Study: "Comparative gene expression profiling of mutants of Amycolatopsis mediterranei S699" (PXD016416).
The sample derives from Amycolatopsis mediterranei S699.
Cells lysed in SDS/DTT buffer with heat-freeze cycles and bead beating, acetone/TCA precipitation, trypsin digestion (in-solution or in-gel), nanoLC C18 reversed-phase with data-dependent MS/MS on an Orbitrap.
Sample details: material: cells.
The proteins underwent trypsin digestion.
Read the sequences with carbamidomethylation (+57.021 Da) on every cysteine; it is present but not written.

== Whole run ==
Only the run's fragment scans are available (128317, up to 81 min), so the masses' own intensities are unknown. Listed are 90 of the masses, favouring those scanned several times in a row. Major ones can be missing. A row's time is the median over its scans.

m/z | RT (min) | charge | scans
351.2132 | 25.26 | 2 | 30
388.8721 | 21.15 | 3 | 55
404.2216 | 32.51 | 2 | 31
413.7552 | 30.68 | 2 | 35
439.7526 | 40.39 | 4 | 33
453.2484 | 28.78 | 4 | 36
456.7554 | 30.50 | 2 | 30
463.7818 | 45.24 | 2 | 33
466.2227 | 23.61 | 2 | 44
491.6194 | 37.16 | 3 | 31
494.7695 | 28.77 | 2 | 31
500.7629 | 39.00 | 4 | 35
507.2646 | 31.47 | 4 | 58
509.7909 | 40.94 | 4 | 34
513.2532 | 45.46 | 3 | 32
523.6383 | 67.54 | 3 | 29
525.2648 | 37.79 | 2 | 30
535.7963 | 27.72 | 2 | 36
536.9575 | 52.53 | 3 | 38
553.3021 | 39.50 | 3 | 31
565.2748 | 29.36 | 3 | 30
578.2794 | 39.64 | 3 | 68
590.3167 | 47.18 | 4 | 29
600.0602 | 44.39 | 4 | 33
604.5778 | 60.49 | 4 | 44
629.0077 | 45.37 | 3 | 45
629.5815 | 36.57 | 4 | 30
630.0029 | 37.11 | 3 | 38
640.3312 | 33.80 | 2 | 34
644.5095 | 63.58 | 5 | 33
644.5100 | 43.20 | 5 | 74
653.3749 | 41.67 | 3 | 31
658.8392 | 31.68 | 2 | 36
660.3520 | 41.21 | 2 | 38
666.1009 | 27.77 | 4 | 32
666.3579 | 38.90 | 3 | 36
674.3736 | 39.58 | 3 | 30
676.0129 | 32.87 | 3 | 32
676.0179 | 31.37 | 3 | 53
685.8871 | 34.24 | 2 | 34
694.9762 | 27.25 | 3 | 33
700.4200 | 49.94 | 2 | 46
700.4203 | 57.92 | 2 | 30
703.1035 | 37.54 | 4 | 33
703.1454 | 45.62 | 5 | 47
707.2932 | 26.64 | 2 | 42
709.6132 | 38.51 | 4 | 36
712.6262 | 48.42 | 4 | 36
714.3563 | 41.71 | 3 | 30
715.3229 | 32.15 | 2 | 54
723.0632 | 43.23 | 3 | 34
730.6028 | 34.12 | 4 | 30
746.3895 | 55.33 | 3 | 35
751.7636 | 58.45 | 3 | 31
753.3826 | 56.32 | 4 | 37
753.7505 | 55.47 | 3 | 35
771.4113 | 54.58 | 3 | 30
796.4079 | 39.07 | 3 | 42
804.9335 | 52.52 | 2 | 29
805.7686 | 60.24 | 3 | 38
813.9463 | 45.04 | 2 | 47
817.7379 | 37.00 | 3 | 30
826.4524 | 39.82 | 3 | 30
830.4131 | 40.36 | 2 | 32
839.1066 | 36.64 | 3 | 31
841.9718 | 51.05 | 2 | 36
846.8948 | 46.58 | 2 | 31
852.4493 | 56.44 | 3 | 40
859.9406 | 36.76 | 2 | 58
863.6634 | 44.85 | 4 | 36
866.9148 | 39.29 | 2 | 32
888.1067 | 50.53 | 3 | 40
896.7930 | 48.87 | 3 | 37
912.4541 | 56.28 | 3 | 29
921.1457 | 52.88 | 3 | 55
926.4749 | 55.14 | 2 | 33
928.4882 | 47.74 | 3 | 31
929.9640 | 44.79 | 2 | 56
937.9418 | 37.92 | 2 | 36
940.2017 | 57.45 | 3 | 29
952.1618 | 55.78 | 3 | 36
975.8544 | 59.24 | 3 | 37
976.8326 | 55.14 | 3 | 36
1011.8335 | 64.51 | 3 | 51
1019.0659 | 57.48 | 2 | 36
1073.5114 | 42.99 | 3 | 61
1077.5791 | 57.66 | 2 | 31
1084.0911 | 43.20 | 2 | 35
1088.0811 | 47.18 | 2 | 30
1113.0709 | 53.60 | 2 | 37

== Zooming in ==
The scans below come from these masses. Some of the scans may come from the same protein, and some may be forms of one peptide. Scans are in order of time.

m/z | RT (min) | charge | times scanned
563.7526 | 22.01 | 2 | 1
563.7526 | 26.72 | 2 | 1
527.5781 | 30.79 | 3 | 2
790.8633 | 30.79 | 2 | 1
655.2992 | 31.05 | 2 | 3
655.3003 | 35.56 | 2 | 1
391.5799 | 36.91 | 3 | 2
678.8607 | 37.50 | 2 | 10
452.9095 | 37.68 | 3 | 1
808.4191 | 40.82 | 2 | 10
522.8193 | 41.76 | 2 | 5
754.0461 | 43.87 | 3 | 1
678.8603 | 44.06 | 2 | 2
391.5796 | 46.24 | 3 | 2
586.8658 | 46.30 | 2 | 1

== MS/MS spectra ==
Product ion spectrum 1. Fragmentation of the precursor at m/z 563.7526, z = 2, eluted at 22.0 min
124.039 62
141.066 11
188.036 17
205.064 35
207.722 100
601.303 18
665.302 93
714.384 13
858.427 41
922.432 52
Candidate: GM[Oxidation]GSLGAM[Oxidation]QSR - 60%
Assigned peaks:
124.039 62 ?
141.066 11 b2-CH4SO
188.036 17 ?
205.064 35 b2
207.722 100 ?
601.303 18 y6-CH4SO
665.302 93 y6
714.384 13 ?
858.427 41 ?
922.432 52 y9

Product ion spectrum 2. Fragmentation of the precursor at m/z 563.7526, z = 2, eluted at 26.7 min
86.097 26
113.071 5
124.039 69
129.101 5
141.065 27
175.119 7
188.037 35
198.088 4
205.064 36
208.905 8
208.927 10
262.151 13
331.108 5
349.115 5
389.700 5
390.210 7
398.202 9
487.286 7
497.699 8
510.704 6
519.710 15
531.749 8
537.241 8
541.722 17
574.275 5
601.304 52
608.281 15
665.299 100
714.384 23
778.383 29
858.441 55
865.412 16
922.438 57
Candidate: GM[Oxidation]GSLGAM[Oxidation]QSR - 99%
Assigned peaks:
86.097 26 immonium L/I
113.071 5 ?
124.039 69 ?
129.101 5 ?
141.065 27 b2-CH4SO
175.119 7 y1
188.037 35 ?
198.088 4 b3-CH4SO
205.064 36 b2
208.905 8 ?
208.927 10 ?
262.151 13 y2
331.108 5 b4-H2O
349.115 5 b4
389.700 5 y7 2+
390.210 7 y3
398.202 9 b5-CH4SO
487.286 7 ?
497.699 8 ?
510.704 6 ?
519.710 15 ?
531.749 8 parent-CH4SO 2+
537.241 8 y4
541.722 17 ?
574.275 5 ?
601.304 52 y6-CH4SO
608.281 15 y5
665.299 100 y6
714.384 23 y7-CH4SO
778.383 29 y7
858.441 55 y9-CH4SO
865.412 16 y8
922.438 57 y9

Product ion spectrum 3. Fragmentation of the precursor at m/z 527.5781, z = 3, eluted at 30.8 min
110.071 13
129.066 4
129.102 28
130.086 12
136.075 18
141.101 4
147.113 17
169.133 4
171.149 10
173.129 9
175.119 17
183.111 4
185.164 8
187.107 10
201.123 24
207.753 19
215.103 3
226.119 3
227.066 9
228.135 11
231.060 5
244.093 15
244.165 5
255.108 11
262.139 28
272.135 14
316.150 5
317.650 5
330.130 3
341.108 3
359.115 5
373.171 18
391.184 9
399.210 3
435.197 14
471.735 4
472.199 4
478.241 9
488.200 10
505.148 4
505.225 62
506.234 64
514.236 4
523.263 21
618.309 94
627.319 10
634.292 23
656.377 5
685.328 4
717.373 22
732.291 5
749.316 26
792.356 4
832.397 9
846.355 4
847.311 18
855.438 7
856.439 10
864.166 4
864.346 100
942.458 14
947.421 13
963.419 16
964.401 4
Candidate: DRYAQDDVLNEDK - 99%
Assigned peaks:
110.071 13 ?
129.066 4 ?
129.102 28 y1-H2O
130.086 12 y1-NH3
136.075 18 immonium Y
141.101 4 ?
147.113 17 y1
169.133 4 ?
171.149 10 ?
173.129 9 ?
175.119 17 ?
183.111 4 ?
185.164 8 ?
187.107 10 int(DV-CO)
201.123 24 ?
207.753 19 ?
215.103 3 int(DV)
226.119 3 ?
227.066 9 ?
228.135 11 int(LN)
231.060 5 int(DD)
244.093 15 int(QD)
244.165 5 ?
255.108 11 b2-NH3
262.139 28 y2
272.135 14 b2
316.150 5 ?
317.650 5 b5 2+
330.130 3 int(DDV)
341.108 3 ?
359.115 5 ?
373.171 18 y3-H2O
391.184 9 y3
399.210 3 ?
435.197 14 b3
471.735 4 ?
472.199 4 int(LNED)
478.241 9 a4
488.200 10 y4-NH3
505.148 4 ?
505.225 62 y4
506.234 64 b4
514.236 4 ?
523.263 21 ?
618.309 94 y5
627.319 10 ?
634.292 23 b5
656.377 5 ?
685.328 4 ?
717.373 22 y6
732.291 5 b6-NH3
749.316 26 b6
792.356 4 ?
832.397 9 y7
846.355 4 ?
847.311 18 b7-NH3
855.438 7 ?
856.439 10 ?
864.166 4 ?
864.346 100 b7
942.458 14 ?
947.421 13 y8
963.419 16 b8
964.401 4 ?

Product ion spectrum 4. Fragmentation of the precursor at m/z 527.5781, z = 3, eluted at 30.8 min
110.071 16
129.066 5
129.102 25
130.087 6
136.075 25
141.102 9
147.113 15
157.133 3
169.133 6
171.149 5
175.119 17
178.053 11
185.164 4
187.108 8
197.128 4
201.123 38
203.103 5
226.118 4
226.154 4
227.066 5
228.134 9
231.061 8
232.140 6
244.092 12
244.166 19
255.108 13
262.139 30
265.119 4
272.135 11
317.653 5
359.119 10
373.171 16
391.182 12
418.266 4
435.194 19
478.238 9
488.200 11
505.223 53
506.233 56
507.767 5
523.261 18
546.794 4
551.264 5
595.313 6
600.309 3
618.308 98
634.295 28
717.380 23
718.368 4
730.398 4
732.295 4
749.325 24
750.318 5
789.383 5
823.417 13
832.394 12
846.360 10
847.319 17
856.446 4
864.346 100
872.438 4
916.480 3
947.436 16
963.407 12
The same precursor as scan 3 and at about the same time. Shared peaks include scan 3's y1, y2, y3, y4, y5, y6, y7 and y8.
Candidate: DRYAQDDVLNEDK - 99%
Assigned peaks:
110.071 16 ?
129.066 5 ?
129.102 25 y1-H2O
130.087 6 y1-NH3
136.075 25 immonium Y
141.102 9 ?
147.113 15 y1
157.133 3 ?
169.133 6 ?
171.149 5 ?
175.119 17 ?
178.053 11 ?
185.164 4 ?
187.108 8 ?
197.128 4 ?
201.123 38 ?
203.103 5 ?
226.118 4 ?
226.154 4 ?
227.066 5 ?
228.134 9 int(LN)
231.061 8 int(DD)
232.140 6 ?
244.092 12 int(QD)
244.166 19 ?
255.108 13 b2-NH3
262.139 30 y2
265.119 4 ?
272.135 11 b2
317.653 5 b5 2+
359.119 10 int(QDD)
373.171 16 y3-H2O
391.182 12 y3
418.266 4 ?
435.194 19 b3
478.238 9 a4
488.200 11 y4-NH3
505.223 53 y4
506.233 56 b4
507.767 5 ?
523.261 18 ?
546.794 4 ?
551.264 5 ?
595.313 6 ?
600.309 3 y5-H2O
618.308 98 y5
634.295 28 b5
717.380 23 y6
718.368 4 ?
730.398 4 ?
732.295 4 b6-NH3
749.325 24 b6
750.318 5 ?
789.383 5 ?
823.417 13 ?
832.394 12 y7
846.360 10 ?
847.319 17 b7-NH3
856.446 4 ?
864.346 100 b7
872.438 4 ?
916.480 3 ?
947.436 16 y8
963.407 12 b8

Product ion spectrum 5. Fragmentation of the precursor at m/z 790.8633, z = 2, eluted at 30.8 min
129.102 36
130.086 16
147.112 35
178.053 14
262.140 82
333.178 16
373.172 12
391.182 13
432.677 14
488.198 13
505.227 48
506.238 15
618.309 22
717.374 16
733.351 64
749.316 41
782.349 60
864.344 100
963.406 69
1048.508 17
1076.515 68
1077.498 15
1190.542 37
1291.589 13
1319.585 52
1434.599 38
The same neutral mass as scan 3, in a different charge state and at about the same time. Recurring here: that scan's b7, b8, y1, y2, y3, y4, y5 and y6.
Candidate: DRYAQDDVLNEDK - 99%
Assigned peaks:
129.102 36 y1-H2O
130.086 16 y1-NH3
147.112 35 y1
178.053 14 ?
262.140 82 y2
333.178 16 ?
373.172 12 y3-H2O
391.182 13 y3
432.677 14 b7 2+
488.198 13 y4-NH3
505.227 48 y4
506.238 15 b4
618.309 22 y5
717.374 16 y6
733.351 64 y12 2+
749.316 41 b6
782.349 60 parent-NH3 2+
864.344 100 b7
963.406 69 b8
1048.508 17 a9
1076.515 68 b9
1077.498 15 ?
1190.542 37 b10
1291.589 13 y11-H2O
1319.585 52 b11
1434.599 38 b12

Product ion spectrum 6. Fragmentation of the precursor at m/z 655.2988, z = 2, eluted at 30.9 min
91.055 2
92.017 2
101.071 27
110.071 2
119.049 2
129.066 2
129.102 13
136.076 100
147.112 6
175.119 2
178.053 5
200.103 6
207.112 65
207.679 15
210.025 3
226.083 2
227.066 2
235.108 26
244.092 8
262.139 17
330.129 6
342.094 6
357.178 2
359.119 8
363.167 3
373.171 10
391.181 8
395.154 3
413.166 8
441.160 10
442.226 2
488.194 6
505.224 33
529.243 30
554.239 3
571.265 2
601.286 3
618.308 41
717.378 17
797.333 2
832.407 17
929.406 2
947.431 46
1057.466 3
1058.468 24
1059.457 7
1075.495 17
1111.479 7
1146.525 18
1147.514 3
Against scan 5, this peptide measures about 271.13 Da lighter. The peaks in common include scan 5's y1, y2, y3, y4, y5 and y6. Moved by the same mass: that scan's b4 to 235.108 (b2 here).
Candidate: YAQDDVLNEDK - 99%
Assigned peaks:
91.055 2 ?
92.017 2 ?
101.071 27 immonium Q
110.071 2 ?
119.049 2 ?
129.066 2 ?
129.102 13 y1-H2O
136.076 100 immonium Y
147.112 6 y1
175.119 2 ?
178.053 5 ?
200.103 6 int(AQ)
207.112 65 a2
207.679 15 ?
210.025 3 ?
226.083 2 ?
227.066 2 ?
235.108 26 b2
244.092 8 int(QD)
262.139 17 y2
330.129 6 int(DDV)
342.094 6 ?
357.178 2 int(LNE)
359.119 8 int(QDD)
363.167 3 b3
373.171 10 y3-H2O
391.181 8 y3
395.154 3 ?
413.166 8 ?
441.160 10 ?
442.226 2 int(DVLN)
488.194 6 y4-NH3
505.224 33 y4
529.243 30 y9-H2O 2+
554.239 3 ?
571.265 2 ?
601.286 3 y5-NH3
618.308 41 y5
717.378 17 y6
797.333 2 ?
832.407 17 y7
929.406 2 ?
947.431 46 y8
1057.466 3 ?
1058.468 24 y9-NH3
1059.457 7 ?
1075.495 17 y9
1111.479 7 ?
1146.525 18 y10
1147.514 3 ?

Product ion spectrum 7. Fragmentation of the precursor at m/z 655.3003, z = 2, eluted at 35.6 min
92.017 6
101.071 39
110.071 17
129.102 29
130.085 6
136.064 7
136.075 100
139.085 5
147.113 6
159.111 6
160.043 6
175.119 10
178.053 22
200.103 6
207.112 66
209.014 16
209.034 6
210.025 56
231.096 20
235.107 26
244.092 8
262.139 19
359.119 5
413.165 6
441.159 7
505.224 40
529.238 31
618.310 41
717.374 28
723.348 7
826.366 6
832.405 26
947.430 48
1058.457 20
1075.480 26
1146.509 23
Same precursor as scan 6, but 5 min later. The peaks in common include scan 6's y2, y4, y5, y6, y7, y8, y9 and y10.
Candidate: YAQDDVLNEDK - 99%
Assigned peaks:
92.017 6 ?
101.071 39 immonium Q
110.071 17 ?
129.102 29 y1-H2O
130.085 6 y1-NH3
136.064 7 ?
136.075 100 immonium Y
139.085 5 ?
147.113 6 y1
159.111 6 ?
160.043 6 ?
175.119 10 ?
178.053 22 ?
200.103 6 int(AQ)
207.112 66 a2
209.014 16 ?
209.034 6 ?
210.025 56 ?
231.096 20 ?
235.107 26 b2
244.092 8 int(QD)
262.139 19 y2
359.119 5 int(QDD)
413.165 6 ?
441.159 7 ?
505.224 40 y4
529.238 31 y9-H2O 2+
618.310 41 y5
717.374 28 y6
723.348 7 ?
826.366 6 ?
832.405 26 y7
947.430 48 y8
1058.457 20 y9-NH3
1075.480 26 y9
1146.509 23 y10

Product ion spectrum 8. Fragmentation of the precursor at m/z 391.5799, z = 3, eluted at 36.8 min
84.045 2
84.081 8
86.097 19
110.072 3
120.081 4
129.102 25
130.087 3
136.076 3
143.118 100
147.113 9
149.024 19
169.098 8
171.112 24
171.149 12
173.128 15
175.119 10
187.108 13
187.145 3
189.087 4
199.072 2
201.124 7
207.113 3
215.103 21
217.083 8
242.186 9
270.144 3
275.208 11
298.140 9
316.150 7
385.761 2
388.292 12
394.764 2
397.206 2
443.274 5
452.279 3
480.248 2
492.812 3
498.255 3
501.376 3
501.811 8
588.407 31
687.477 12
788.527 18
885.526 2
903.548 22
Candidate: AVVDTVSLLKK - 99%
Assigned peaks:
84.045 2 ?
84.081 8 immonium K-NH3
86.097 19 immonium L/I
110.072 3 ?
120.081 4 ?
129.102 25 y1-H2O
130.087 3 y1-NH3
136.076 3 ?
143.118 100 a2
147.113 9 y1
149.024 19 ?
169.098 8 int(VS-H2O)
171.112 24 b2
171.149 12 ?
173.128 15 int(TV-CO)
175.119 10 ?
187.108 13 int(VS)
187.145 3 ?
189.087 4 int(DT-CO)
199.072 2 int(DT-H2O)
201.124 7 int(TV)
207.113 3 ?
215.103 21 int(VD)
217.083 8 int(DT)
242.186 9 a3
270.144 3 ?
275.208 11 y2
298.140 9 int(VDT-H2O)
316.150 7 int(VDT)
385.761 2 y7-H2O 2+
388.292 12 y3
394.764 2 y7 2+
397.206 2 ?
443.274 5 y8-H2O 2+
452.279 3 y8 2+
480.248 2 ?
492.812 3 y9-H2O 2+
498.255 3 ?
501.376 3 y4
501.811 8 y9 2+
588.407 31 y5
687.477 12 y6
788.527 18 y7
885.526 2 ?
903.548 22 y8

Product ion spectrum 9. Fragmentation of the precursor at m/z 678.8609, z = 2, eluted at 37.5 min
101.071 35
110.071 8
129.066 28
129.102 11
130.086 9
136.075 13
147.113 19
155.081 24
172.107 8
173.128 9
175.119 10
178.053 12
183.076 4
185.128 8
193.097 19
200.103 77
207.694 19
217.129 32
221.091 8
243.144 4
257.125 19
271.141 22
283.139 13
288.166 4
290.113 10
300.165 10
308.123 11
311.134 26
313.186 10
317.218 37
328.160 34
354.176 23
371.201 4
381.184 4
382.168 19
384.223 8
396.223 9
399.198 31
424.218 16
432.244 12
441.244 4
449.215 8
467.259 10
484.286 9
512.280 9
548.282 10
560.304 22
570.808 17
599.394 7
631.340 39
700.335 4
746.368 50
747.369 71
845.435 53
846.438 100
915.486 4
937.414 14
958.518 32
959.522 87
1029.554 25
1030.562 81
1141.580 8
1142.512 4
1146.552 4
Candidate: AGAQALVDAGADGIK - 99%
Assigned peaks:
101.071 35 a2
110.071 8 ?
129.066 28 b2
129.102 11 y1-H2O
130.086 9 y1-NH3
136.075 13 ?
147.113 19 y1
155.081 24 ?
172.107 8 a3
173.128 9 ?
175.119 10 ?
178.053 12 ?
183.076 4 ?
185.128 8 int(AL)
193.097 19 ?
200.103 77 b3
207.694 19 ?
217.129 32 ?
221.091 8 ?
243.144 4 ?
257.125 19 int(GAQ)
271.141 22 int(AQA)
283.139 13 ?
288.166 4 ?
290.113 10 ?
300.165 10 a4
308.123 11 ?
311.134 26 b4-NH3
313.186 10 int(QAL)
317.218 37 y3
328.160 34 b4
354.176 23 ?
371.201 4 a5
381.184 4 b5-H2O
382.168 19 b5-NH3
384.223 8 int(AQAL)
396.223 9 ?
399.198 31 b5
424.218 16 ?
432.244 12 y4
441.244 4 ?
449.215 8 ?
467.259 10 ?
484.286 9 a6
512.280 9 b6
548.282 10 ?
560.304 22 y6
570.808 17 ?
599.394 7 ?
631.340 39 y7
700.335 4 ?
746.368 50 y8
747.369 71 ?
845.435 53 y9
846.438 100 ?
915.486 4 ?
937.414 14 ?
958.518 32 y10
959.522 87 ?
1029.554 25 y11
1030.562 81 ?
1141.580 8 ?
1142.512 4 ?
1146.552 4 ?

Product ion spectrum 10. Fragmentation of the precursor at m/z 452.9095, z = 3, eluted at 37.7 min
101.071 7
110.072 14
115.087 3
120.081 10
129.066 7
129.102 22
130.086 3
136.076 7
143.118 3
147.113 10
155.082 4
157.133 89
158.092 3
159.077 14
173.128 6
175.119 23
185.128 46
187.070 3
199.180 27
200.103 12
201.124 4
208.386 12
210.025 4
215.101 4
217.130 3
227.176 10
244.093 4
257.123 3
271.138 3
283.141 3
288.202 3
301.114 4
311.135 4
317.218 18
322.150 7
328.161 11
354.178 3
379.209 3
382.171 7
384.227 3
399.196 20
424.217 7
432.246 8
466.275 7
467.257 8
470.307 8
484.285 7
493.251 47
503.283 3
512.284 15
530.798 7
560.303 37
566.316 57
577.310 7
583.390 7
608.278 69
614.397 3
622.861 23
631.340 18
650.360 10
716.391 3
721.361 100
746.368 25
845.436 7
Same neutral mass as scan 9, at another charge and at about the same time. Recurring here: scan 9's b6, y1, y3, y4, y6, y7, y8 and y9.
Candidate: AGAQALVDAGADGIK - 99%
Assigned peaks:
101.071 7 a2
110.072 14 ?
115.087 3 ?
120.081 10 ?
129.066 7 b2
129.102 22 y1-H2O
130.086 3 y1-NH3
136.076 7 ?
143.118 3 ?
147.113 10 y1
155.082 4 ?
157.133 89 ?
158.092 3 ?
159.077 14 ?
173.128 6 ?
175.119 23 ?
185.128 46 ?
187.070 3 ?
199.180 27 ?
200.103 12 b3
201.124 4 ?
208.386 12 ?
210.025 4 ?
215.101 4 ?
217.130 3 ?
227.176 10 ?
244.093 4 int(DAG)
257.123 3 int(GAQ)
271.138 3 int(AQA)
283.141 3 ?
288.202 3 ?
301.114 4 int(GADG)
311.135 4 b4-NH3
317.218 18 y3
322.150 7 ?
328.161 11 b4
354.178 3 ?
379.209 3 ?
382.171 7 b5-NH3
384.227 3 int(AQAL)
399.196 20 b5
424.217 7 ?
432.246 8 y4
466.275 7 ?
467.257 8 ?
470.307 8 ?
484.285 7 a6
493.251 47 ?
503.283 3 y5
512.284 15 b6
530.798 7 ?
560.303 37 y6
566.316 57 ?
577.310 7 ?
583.390 7 ?
608.278 69 ?
614.397 3 ?
622.861 23 ?
631.340 18 y7
650.360 10 ?
716.391 3 ?
721.361 100 ?
746.368 25 y8
845.436 7 y9

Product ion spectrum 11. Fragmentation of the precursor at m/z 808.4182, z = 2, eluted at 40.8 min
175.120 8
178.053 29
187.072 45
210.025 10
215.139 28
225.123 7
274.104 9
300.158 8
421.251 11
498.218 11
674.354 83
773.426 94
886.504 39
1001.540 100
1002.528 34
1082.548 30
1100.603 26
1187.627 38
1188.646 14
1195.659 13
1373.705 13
Candidate: ELGESVDIVGGNVATR - 99%
Assigned peaks:
175.120 8 y1
178.053 29 ?
187.072 45 int(GE)
210.025 10 ?
215.139 28 a2
225.123 7 b2-H2O
274.104 9 int(GES)
300.158 8 b3
421.251 11 ?
498.218 11 b5-H2O
674.354 83 y7
773.426 94 y8
886.504 39 y9
1001.540 100 y10
1002.528 34 ?
1082.548 30 ?
1100.603 26 y11
1187.627 38 y12
1188.646 14 ?
1195.659 13 ?
1373.705 13 y14

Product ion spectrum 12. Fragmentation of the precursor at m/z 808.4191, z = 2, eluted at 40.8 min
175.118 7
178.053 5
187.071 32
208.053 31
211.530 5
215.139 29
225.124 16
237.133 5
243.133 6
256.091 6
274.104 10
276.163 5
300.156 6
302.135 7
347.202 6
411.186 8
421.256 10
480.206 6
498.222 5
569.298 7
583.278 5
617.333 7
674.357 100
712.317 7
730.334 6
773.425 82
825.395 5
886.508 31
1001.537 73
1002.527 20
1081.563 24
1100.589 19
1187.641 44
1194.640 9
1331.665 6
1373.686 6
Same precursor as scan 11 and at about the same time. The peaks in common include scan 11's y1, y7, y8, y9, y10, y11, y12 and y14.
Candidate: ELGESVDIVGGNVATR - 99%
Assigned peaks:
175.118 7 y1
178.053 5 ?
187.071 32 int(GE)
208.053 31 ?
211.530 5 ?
215.139 29 a2
225.124 16 b2-H2O
237.133 5 ?
243.133 6 b2
256.091 6 int(GES-H2O)
274.104 10 int(GES)
276.163 5 y2
300.156 6 b3
302.135 7 int(SVD)
347.202 6 y3
411.186 8 b4-H2O
421.256 10 ?
480.206 6 ?
498.222 5 b5-H2O
569.298 7 ?
583.278 5 ?
617.333 7 y6
674.357 100 y7
712.317 7 b7-H2O
730.334 6 b7
773.425 82 y8
825.395 5 b8-H2O
886.508 31 y9
1001.537 73 y10
1002.527 20 ?
1081.563 24 ?
1100.589 19 y11
1187.641 44 y12
1194.640 9 ?
1331.665 6 ?
1373.686 6 y14

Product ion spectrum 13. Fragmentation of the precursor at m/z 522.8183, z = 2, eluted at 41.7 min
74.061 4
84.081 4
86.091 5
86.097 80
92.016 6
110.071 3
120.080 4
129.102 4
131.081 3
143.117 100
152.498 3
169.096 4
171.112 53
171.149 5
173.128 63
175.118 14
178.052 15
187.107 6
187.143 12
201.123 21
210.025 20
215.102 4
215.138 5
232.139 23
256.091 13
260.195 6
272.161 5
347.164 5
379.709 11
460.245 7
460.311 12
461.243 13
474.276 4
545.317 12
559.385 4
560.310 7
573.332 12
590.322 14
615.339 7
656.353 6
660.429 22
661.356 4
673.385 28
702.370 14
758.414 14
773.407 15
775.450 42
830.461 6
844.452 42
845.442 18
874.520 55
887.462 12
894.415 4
Against scan 8, the neutral mass is about 128.10 Da lighter. The peaks in common include that scan's b2. Shifted by that mass: that scan's y3 to 260.195 (y2 here), y5 to 460.311 (y4 here), y6 to 559.385 (y5 here), y7 to 660.429 (y6 here), y8 to 775.450 (y7 here).
Candidate: AVVDTVSLLK - 99%
Assigned peaks:
74.061 4 immonium T
84.081 4 immonium K-NH3
86.091 5 ?
86.097 80 immonium L/I
92.016 6 ?
110.071 3 ?
120.080 4 ?
129.102 4 y1-H2O
131.081 3 ?
143.117 100 a2
152.498 3 ?
169.096 4 int(VS-H2O)
171.112 53 b2
171.149 5 ?
173.128 63 ?
175.118 14 ?
178.052 15 ?
187.107 6 int(VS)
187.143 12 ?
201.123 21 ?
210.025 20 ?
215.102 4 int(VD)
215.138 5 ?
232.139 23 ?
256.091 13 ?
260.195 6 y2
272.161 5 ?
347.164 5 ?
379.709 11 ?
460.245 7 ?
460.311 12 y4
461.243 13 ?
474.276 4 ?
545.317 12 ?
559.385 4 y5
560.310 7 ?
573.332 12 ?
590.322 14 ?
615.339 7 ?
656.353 6 ?
660.429 22 y6
661.356 4 ?
673.385 28 ?
702.370 14 ?
758.414 14 ?
773.407 15 ?
775.450 42 y7
830.461 6 ?
844.452 42 ?
845.442 18 ?
874.520 55 y8
887.462 12 ?
894.415 4 ?
Likely also present: SIAAELIDGR (2+), giving 175.118: y1 | 201.123: b2 | 232.139: y2 | 272.161: b3 | 347.164: y3 | 573.332: y5 | 702.370: y6 | 773.407: y7 | 844.452: y8

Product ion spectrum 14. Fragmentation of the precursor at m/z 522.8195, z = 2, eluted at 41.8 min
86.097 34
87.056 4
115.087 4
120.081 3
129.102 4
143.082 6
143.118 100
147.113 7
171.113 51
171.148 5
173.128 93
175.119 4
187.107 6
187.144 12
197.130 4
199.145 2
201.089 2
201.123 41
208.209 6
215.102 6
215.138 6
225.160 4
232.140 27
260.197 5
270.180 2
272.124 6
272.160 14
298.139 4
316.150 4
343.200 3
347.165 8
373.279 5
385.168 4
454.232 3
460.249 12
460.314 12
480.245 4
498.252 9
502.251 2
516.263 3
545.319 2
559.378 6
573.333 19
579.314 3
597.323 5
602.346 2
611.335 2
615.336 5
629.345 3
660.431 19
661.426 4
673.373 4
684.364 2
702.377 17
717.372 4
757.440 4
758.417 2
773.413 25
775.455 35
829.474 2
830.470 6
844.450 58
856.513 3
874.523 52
The same precursor as scan 13 and at about the same time. Shared peaks include that scan's b2, y2, y4, y5, y6, y7 and y8.
Candidate: AVVDTVSLLK - 99%
Assigned peaks:
86.097 34 immonium L/I
87.056 4 ?
115.087 4 ?
120.081 3 ?
129.102 4 y1-H2O
143.082 6 ?
143.118 100 a2
147.113 7 y1
171.113 51 b2
171.148 5 int(VV-CO)
173.128 93 ?
175.119 4 ?
187.107 6 int(VS)
187.144 12 ?
197.130 4 ?
199.145 2 int(VV)
201.089 2 ?
201.123 41 ?
208.209 6 ?
215.102 6 int(VD)
215.138 6 ?
225.160 4 ?
232.140 27 ?
260.197 5 y2
270.180 2 b3
272.124 6 ?
272.160 14 ?
298.139 4 int(VDT-H2O)
316.150 4 int(VDT)
343.200 3 ?
347.165 8 ?
373.279 5 y3
385.168 4 ?
454.232 3 ?
460.249 12 ?
460.314 12 y4
480.245 4 ?
498.252 9 ?
502.251 2 ?
516.263 3 ?
545.319 2 ?
559.378 6 y5
573.333 19 ?
579.314 3 ?
597.323 5 ?
602.346 2 ?
611.335 2 ?
615.336 5 ?
629.345 3 ?
660.431 19 y6
661.426 4 ?
673.373 4 ?
684.364 2 ?
702.377 17 ?
717.372 4 ?
757.440 4 y7-H2O
758.417 2 y7-NH3
773.413 25 ?
775.455 35 y7
829.474 2 ?
830.470 6 ?
844.450 58 ?
856.513 3 y8-H2O
874.523 52 y8
Likely also present: SIAAELIDGR (2+), giving 175.119: y1 | 201.123: b2 | 232.140: y2 | 272.160: b3 | 347.165: y3 | 460.249: y4 | 573.333: y5 | 702.377: y6 | 773.413: y7 | 844.450: y8

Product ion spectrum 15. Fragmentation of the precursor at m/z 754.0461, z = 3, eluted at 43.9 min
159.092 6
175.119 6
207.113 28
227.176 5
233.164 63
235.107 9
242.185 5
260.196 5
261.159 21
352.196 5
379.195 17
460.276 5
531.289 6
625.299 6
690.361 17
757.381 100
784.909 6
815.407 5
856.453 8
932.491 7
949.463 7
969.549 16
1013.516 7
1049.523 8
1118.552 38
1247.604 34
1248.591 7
Candidate: YAQDDVLNEDKLVPEGIEGR - 90%
Assigned peaks:
159.092 6 ?
175.119 6 y1
207.113 28 a2
227.176 5 ?
233.164 63 ?
235.107 9 b2
242.185 5 int(KL)
260.196 5 ?
261.159 21 ?
352.196 5 ?
379.195 17 y7 2+
460.276 5 ?
531.289 6 y5
625.299 6 ?
690.361 17 ?
757.381 100 y7
784.909 6 y14 2+
815.407 5 ?
856.453 8 y8
932.491 7 ?
949.463 7 y17 2+
969.549 16 y9
1013.516 7 y18 2+
1049.523 8 ?
1118.552 38 ?
1247.604 34 ?
1248.591 7 ?
Likely also present: FLEGEELTEAEIK (2+), giving 260.196: y2 | 261.159: b2 | 460.276: y4 | 932.491: y8 | 1118.552: y10 | 1247.604: y11

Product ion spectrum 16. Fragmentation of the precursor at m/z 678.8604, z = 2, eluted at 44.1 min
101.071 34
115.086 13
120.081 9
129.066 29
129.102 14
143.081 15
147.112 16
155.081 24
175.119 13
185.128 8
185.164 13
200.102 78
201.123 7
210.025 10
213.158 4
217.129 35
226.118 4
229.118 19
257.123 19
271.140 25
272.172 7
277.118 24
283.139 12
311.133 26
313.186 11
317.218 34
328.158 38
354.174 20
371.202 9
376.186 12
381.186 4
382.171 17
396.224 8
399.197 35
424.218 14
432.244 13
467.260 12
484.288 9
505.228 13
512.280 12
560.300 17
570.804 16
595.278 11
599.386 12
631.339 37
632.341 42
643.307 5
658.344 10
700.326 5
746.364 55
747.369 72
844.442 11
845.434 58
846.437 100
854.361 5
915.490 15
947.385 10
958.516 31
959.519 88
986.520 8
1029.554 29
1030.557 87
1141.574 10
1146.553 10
Same neutral mass as scan 10, in a different charge state, but 6 min later. The peaks in common include that scan's b6, y1, y3, y4, y6, y7, y8 and y9.
Candidate: AGAQALVDAGADGIK - 99%
Assigned peaks:
101.071 34 a2
115.086 13 ?
120.081 9 ?
129.066 29 b2
129.102 14 y1-H2O
143.081 15 ?
147.112 16 y1
155.081 24 ?
175.119 13 ?
185.128 8 ?
185.164 13 ?
200.102 78 b3
201.123 7 ?
210.025 10 ?
213.158 4 ?
217.129 35 ?
226.118 4 ?
229.118 19 ?
257.123 19 int(GAQ)
271.140 25 int(AQA)
272.172 7 ?
277.118 24 ?
283.139 12 ?
311.133 26 b4-NH3
313.186 11 int(QAL)
317.218 34 y3
328.158 38 b4
354.174 20 ?
371.202 9 a5
376.186 12 ?
381.186 4 b5-H2O
382.171 17 b5-NH3
396.224 8 ?
399.197 35 b5
424.218 14 ?
432.244 13 y4
467.260 12 ?
484.288 9 a6
505.228 13 ?
512.280 12 b6
560.300 17 y6
570.804 16 ?
595.278 11 ?
599.386 12 ?
631.339 37 y7
632.341 42 ?
643.307 5 ?
658.344 10 ?
700.326 5 ?
746.364 55 y8
747.369 72 ?
844.442 11 ?
845.434 58 y9
846.437 100 ?
854.361 5 ?
915.490 15 ?
947.385 10 ?
958.516 31 y10
959.519 88 ?
986.520 8 ?
1029.554 29 y11
1030.557 87 ?
1141.574 10 ?
1146.553 10 ?

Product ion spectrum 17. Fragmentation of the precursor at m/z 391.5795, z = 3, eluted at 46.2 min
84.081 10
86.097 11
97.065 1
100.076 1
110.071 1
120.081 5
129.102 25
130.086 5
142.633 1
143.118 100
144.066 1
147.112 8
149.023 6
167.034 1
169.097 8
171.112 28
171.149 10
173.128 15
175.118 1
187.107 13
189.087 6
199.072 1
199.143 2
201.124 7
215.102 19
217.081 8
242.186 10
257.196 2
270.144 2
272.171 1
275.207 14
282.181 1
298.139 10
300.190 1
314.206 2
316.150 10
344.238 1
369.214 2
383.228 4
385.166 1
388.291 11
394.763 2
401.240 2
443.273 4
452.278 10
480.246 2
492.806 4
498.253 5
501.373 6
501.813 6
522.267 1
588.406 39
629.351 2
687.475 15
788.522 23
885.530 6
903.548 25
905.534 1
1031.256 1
Same precursor as scan 8, but 9 min later. Recurring here: that scan's y4, y5, y6, y7, y7 2+, y8, y8 2+ and y9 2+.
Candidate: AVVDTVSLLKK - 99%
Assigned peaks:
84.081 10 immonium K-NH3
86.097 11 immonium L/I
97.065 1 ?
100.076 1 ?
110.071 1 ?
120.081 5 ?
129.102 25 y1-H2O
130.086 5 y1-NH3
142.633 1 ?
143.118 100 a2
144.066 1 ?
147.112 8 y1
149.023 6 ?
167.034 1 ?
169.097 8 int(VS-H2O)
171.112 28 b2
171.149 10 int(VV-CO)
173.128 15 int(TV-CO)
175.118 1 ?
187.107 13 int(VS)
189.087 6 int(DT-CO)
199.072 1 int(DT-H2O)
199.143 2 int(VV)
201.124 7 int(TV)
215.102 19 int(VD)
217.081 8 int(DT)
242.186 10 a3
257.196 2 y2-H2O
270.144 2 ?
272.171 1 ?
275.207 14 y2
282.181 1 int(VSL-H2O)
298.139 10 int(VDT-H2O)
300.190 1 int(VSL)
314.206 2 int(SLL)
316.150 10 int(VDT)
344.238 1 y6 2+
369.214 2 ?
383.228 4 ?
385.166 1 ?
388.291 11 y3
394.763 2 y7 2+
401.240 2 int(TVSL)
443.273 4 y8-H2O 2+
452.278 10 y8 2+
480.246 2 ?
492.806 4 y9-H2O 2+
498.253 5 ?
501.373 6 y4
501.813 6 y9 2+
522.267 1 ?
588.406 39 y5
629.351 2 ?
687.475 15 y6
788.522 23 y7
885.530 6 y8-H2O
903.548 25 y8
905.534 1 ?
1031.256 1 ?

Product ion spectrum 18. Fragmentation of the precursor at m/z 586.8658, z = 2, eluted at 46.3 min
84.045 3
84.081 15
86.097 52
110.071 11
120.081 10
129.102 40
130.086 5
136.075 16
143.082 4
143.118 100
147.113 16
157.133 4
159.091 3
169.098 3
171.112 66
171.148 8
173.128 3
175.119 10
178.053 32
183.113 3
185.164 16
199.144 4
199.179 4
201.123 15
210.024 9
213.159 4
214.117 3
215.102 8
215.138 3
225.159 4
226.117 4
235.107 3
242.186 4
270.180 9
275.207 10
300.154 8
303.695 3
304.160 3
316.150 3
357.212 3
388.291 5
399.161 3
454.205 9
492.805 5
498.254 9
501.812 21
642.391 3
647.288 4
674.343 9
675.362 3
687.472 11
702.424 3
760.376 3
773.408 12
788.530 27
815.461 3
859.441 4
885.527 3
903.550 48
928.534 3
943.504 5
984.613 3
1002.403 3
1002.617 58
The same neutral mass as scan 17, at another charge and at about the same time. The peaks in common include scan 17's b2, y1, y2, y3, y6, y7, y8 and y9 2+.
Candidate: AVVDTVSLLKK - 99%
Assigned peaks:
84.045 3 ?
84.081 15 immonium K-NH3
86.097 52 immonium L/I
110.071 11 ?
120.081 10 ?
129.102 40 y1-H2O
130.086 5 y1-NH3
136.075 16 ?
143.082 4 ?
143.118 100 a2
147.113 16 y1
157.133 4 ?
159.091 3 ?
169.098 3 ?
171.112 66 b2
171.148 8 int(VV-CO)
173.128 3 int(TV-CO)
175.119 10 ?
178.053 32 ?
183.113 3 int(TV-H2O)
185.164 16 ?
199.144 4 int(VV)
199.179 4 ?
201.123 15 int(TV)
210.024 9 ?
213.159 4 ?
214.117 3 ?
215.102 8 int(VD)
215.138 3 ?
225.159 4 ?
226.117 4 ?
235.107 3 ?
242.186 4 a3
270.180 9 b3
275.207 10 y2
300.154 8 ?
303.695 3 ?
304.160 3 ?
316.150 3 int(VDT)
357.212 3 ?
388.291 5 y3
399.161 3 ?
454.205 9 ?
492.805 5 y9-H2O 2+
498.254 9 ?
501.812 21 y9 2+
642.391 3 ?
647.288 4 ?
674.343 9 ?
675.362 3 ?
687.472 11 y6
702.424 3 ?
760.376 3 ?
773.408 12 ?
788.530 27 y7
815.461 3 ?
859.441 4 ?
885.527 3 ?
903.550 48 y8
928.534 3 ?
943.504 5 ?
984.613 3 y9-H2O
1002.403 3 ?
1002.617 58 y9

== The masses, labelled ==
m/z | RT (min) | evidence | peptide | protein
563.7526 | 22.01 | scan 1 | GM[Oxidation]GSLGAM[Oxidation]QSR (uncertain) | guaB, if the peptide is right
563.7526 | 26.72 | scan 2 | GM[Oxidation]GSLGAM[Oxidation]QSR | guaB
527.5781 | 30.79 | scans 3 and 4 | DRYAQDDVLNEDK | guaB
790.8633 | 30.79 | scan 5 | DRYAQDDVLNEDK | guaB
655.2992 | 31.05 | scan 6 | YAQDDVLNEDK | guaB
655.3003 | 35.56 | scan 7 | YAQDDVLNEDK | guaB
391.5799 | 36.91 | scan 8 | AVVDTVSLLKK | guaB
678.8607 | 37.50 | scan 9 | AGAQALVDAGADGIK | guaB
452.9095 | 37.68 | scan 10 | AGAQALVDAGADGIK | guaB
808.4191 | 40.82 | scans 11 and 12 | ELGESVDIVGGNVATR | guaB
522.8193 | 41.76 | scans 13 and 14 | AVVDTVSLLK | guaB
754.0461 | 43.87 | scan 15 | YAQDDVLNEDKLVPEGIEGR | guaB
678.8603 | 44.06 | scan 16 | AGAQALVDAGADGIK | guaB
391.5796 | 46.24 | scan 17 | AVVDTVSLLKK | guaB
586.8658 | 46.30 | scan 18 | AVVDTVSLLKK | guaB

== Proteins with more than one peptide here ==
- Scans 2, 3, 4, 5, 6, 7, 8, 9, 10, 11, 12, 13, 14, 15, 16, 17 and 18: 8 peptides of Inosine-5'-monophosphate dehydrogenase (guaB, A0A9R0NRH9). These scans cover residues 265-306, 397-407 and 416-437 of its 503 residues. Scan 1 may belong here too.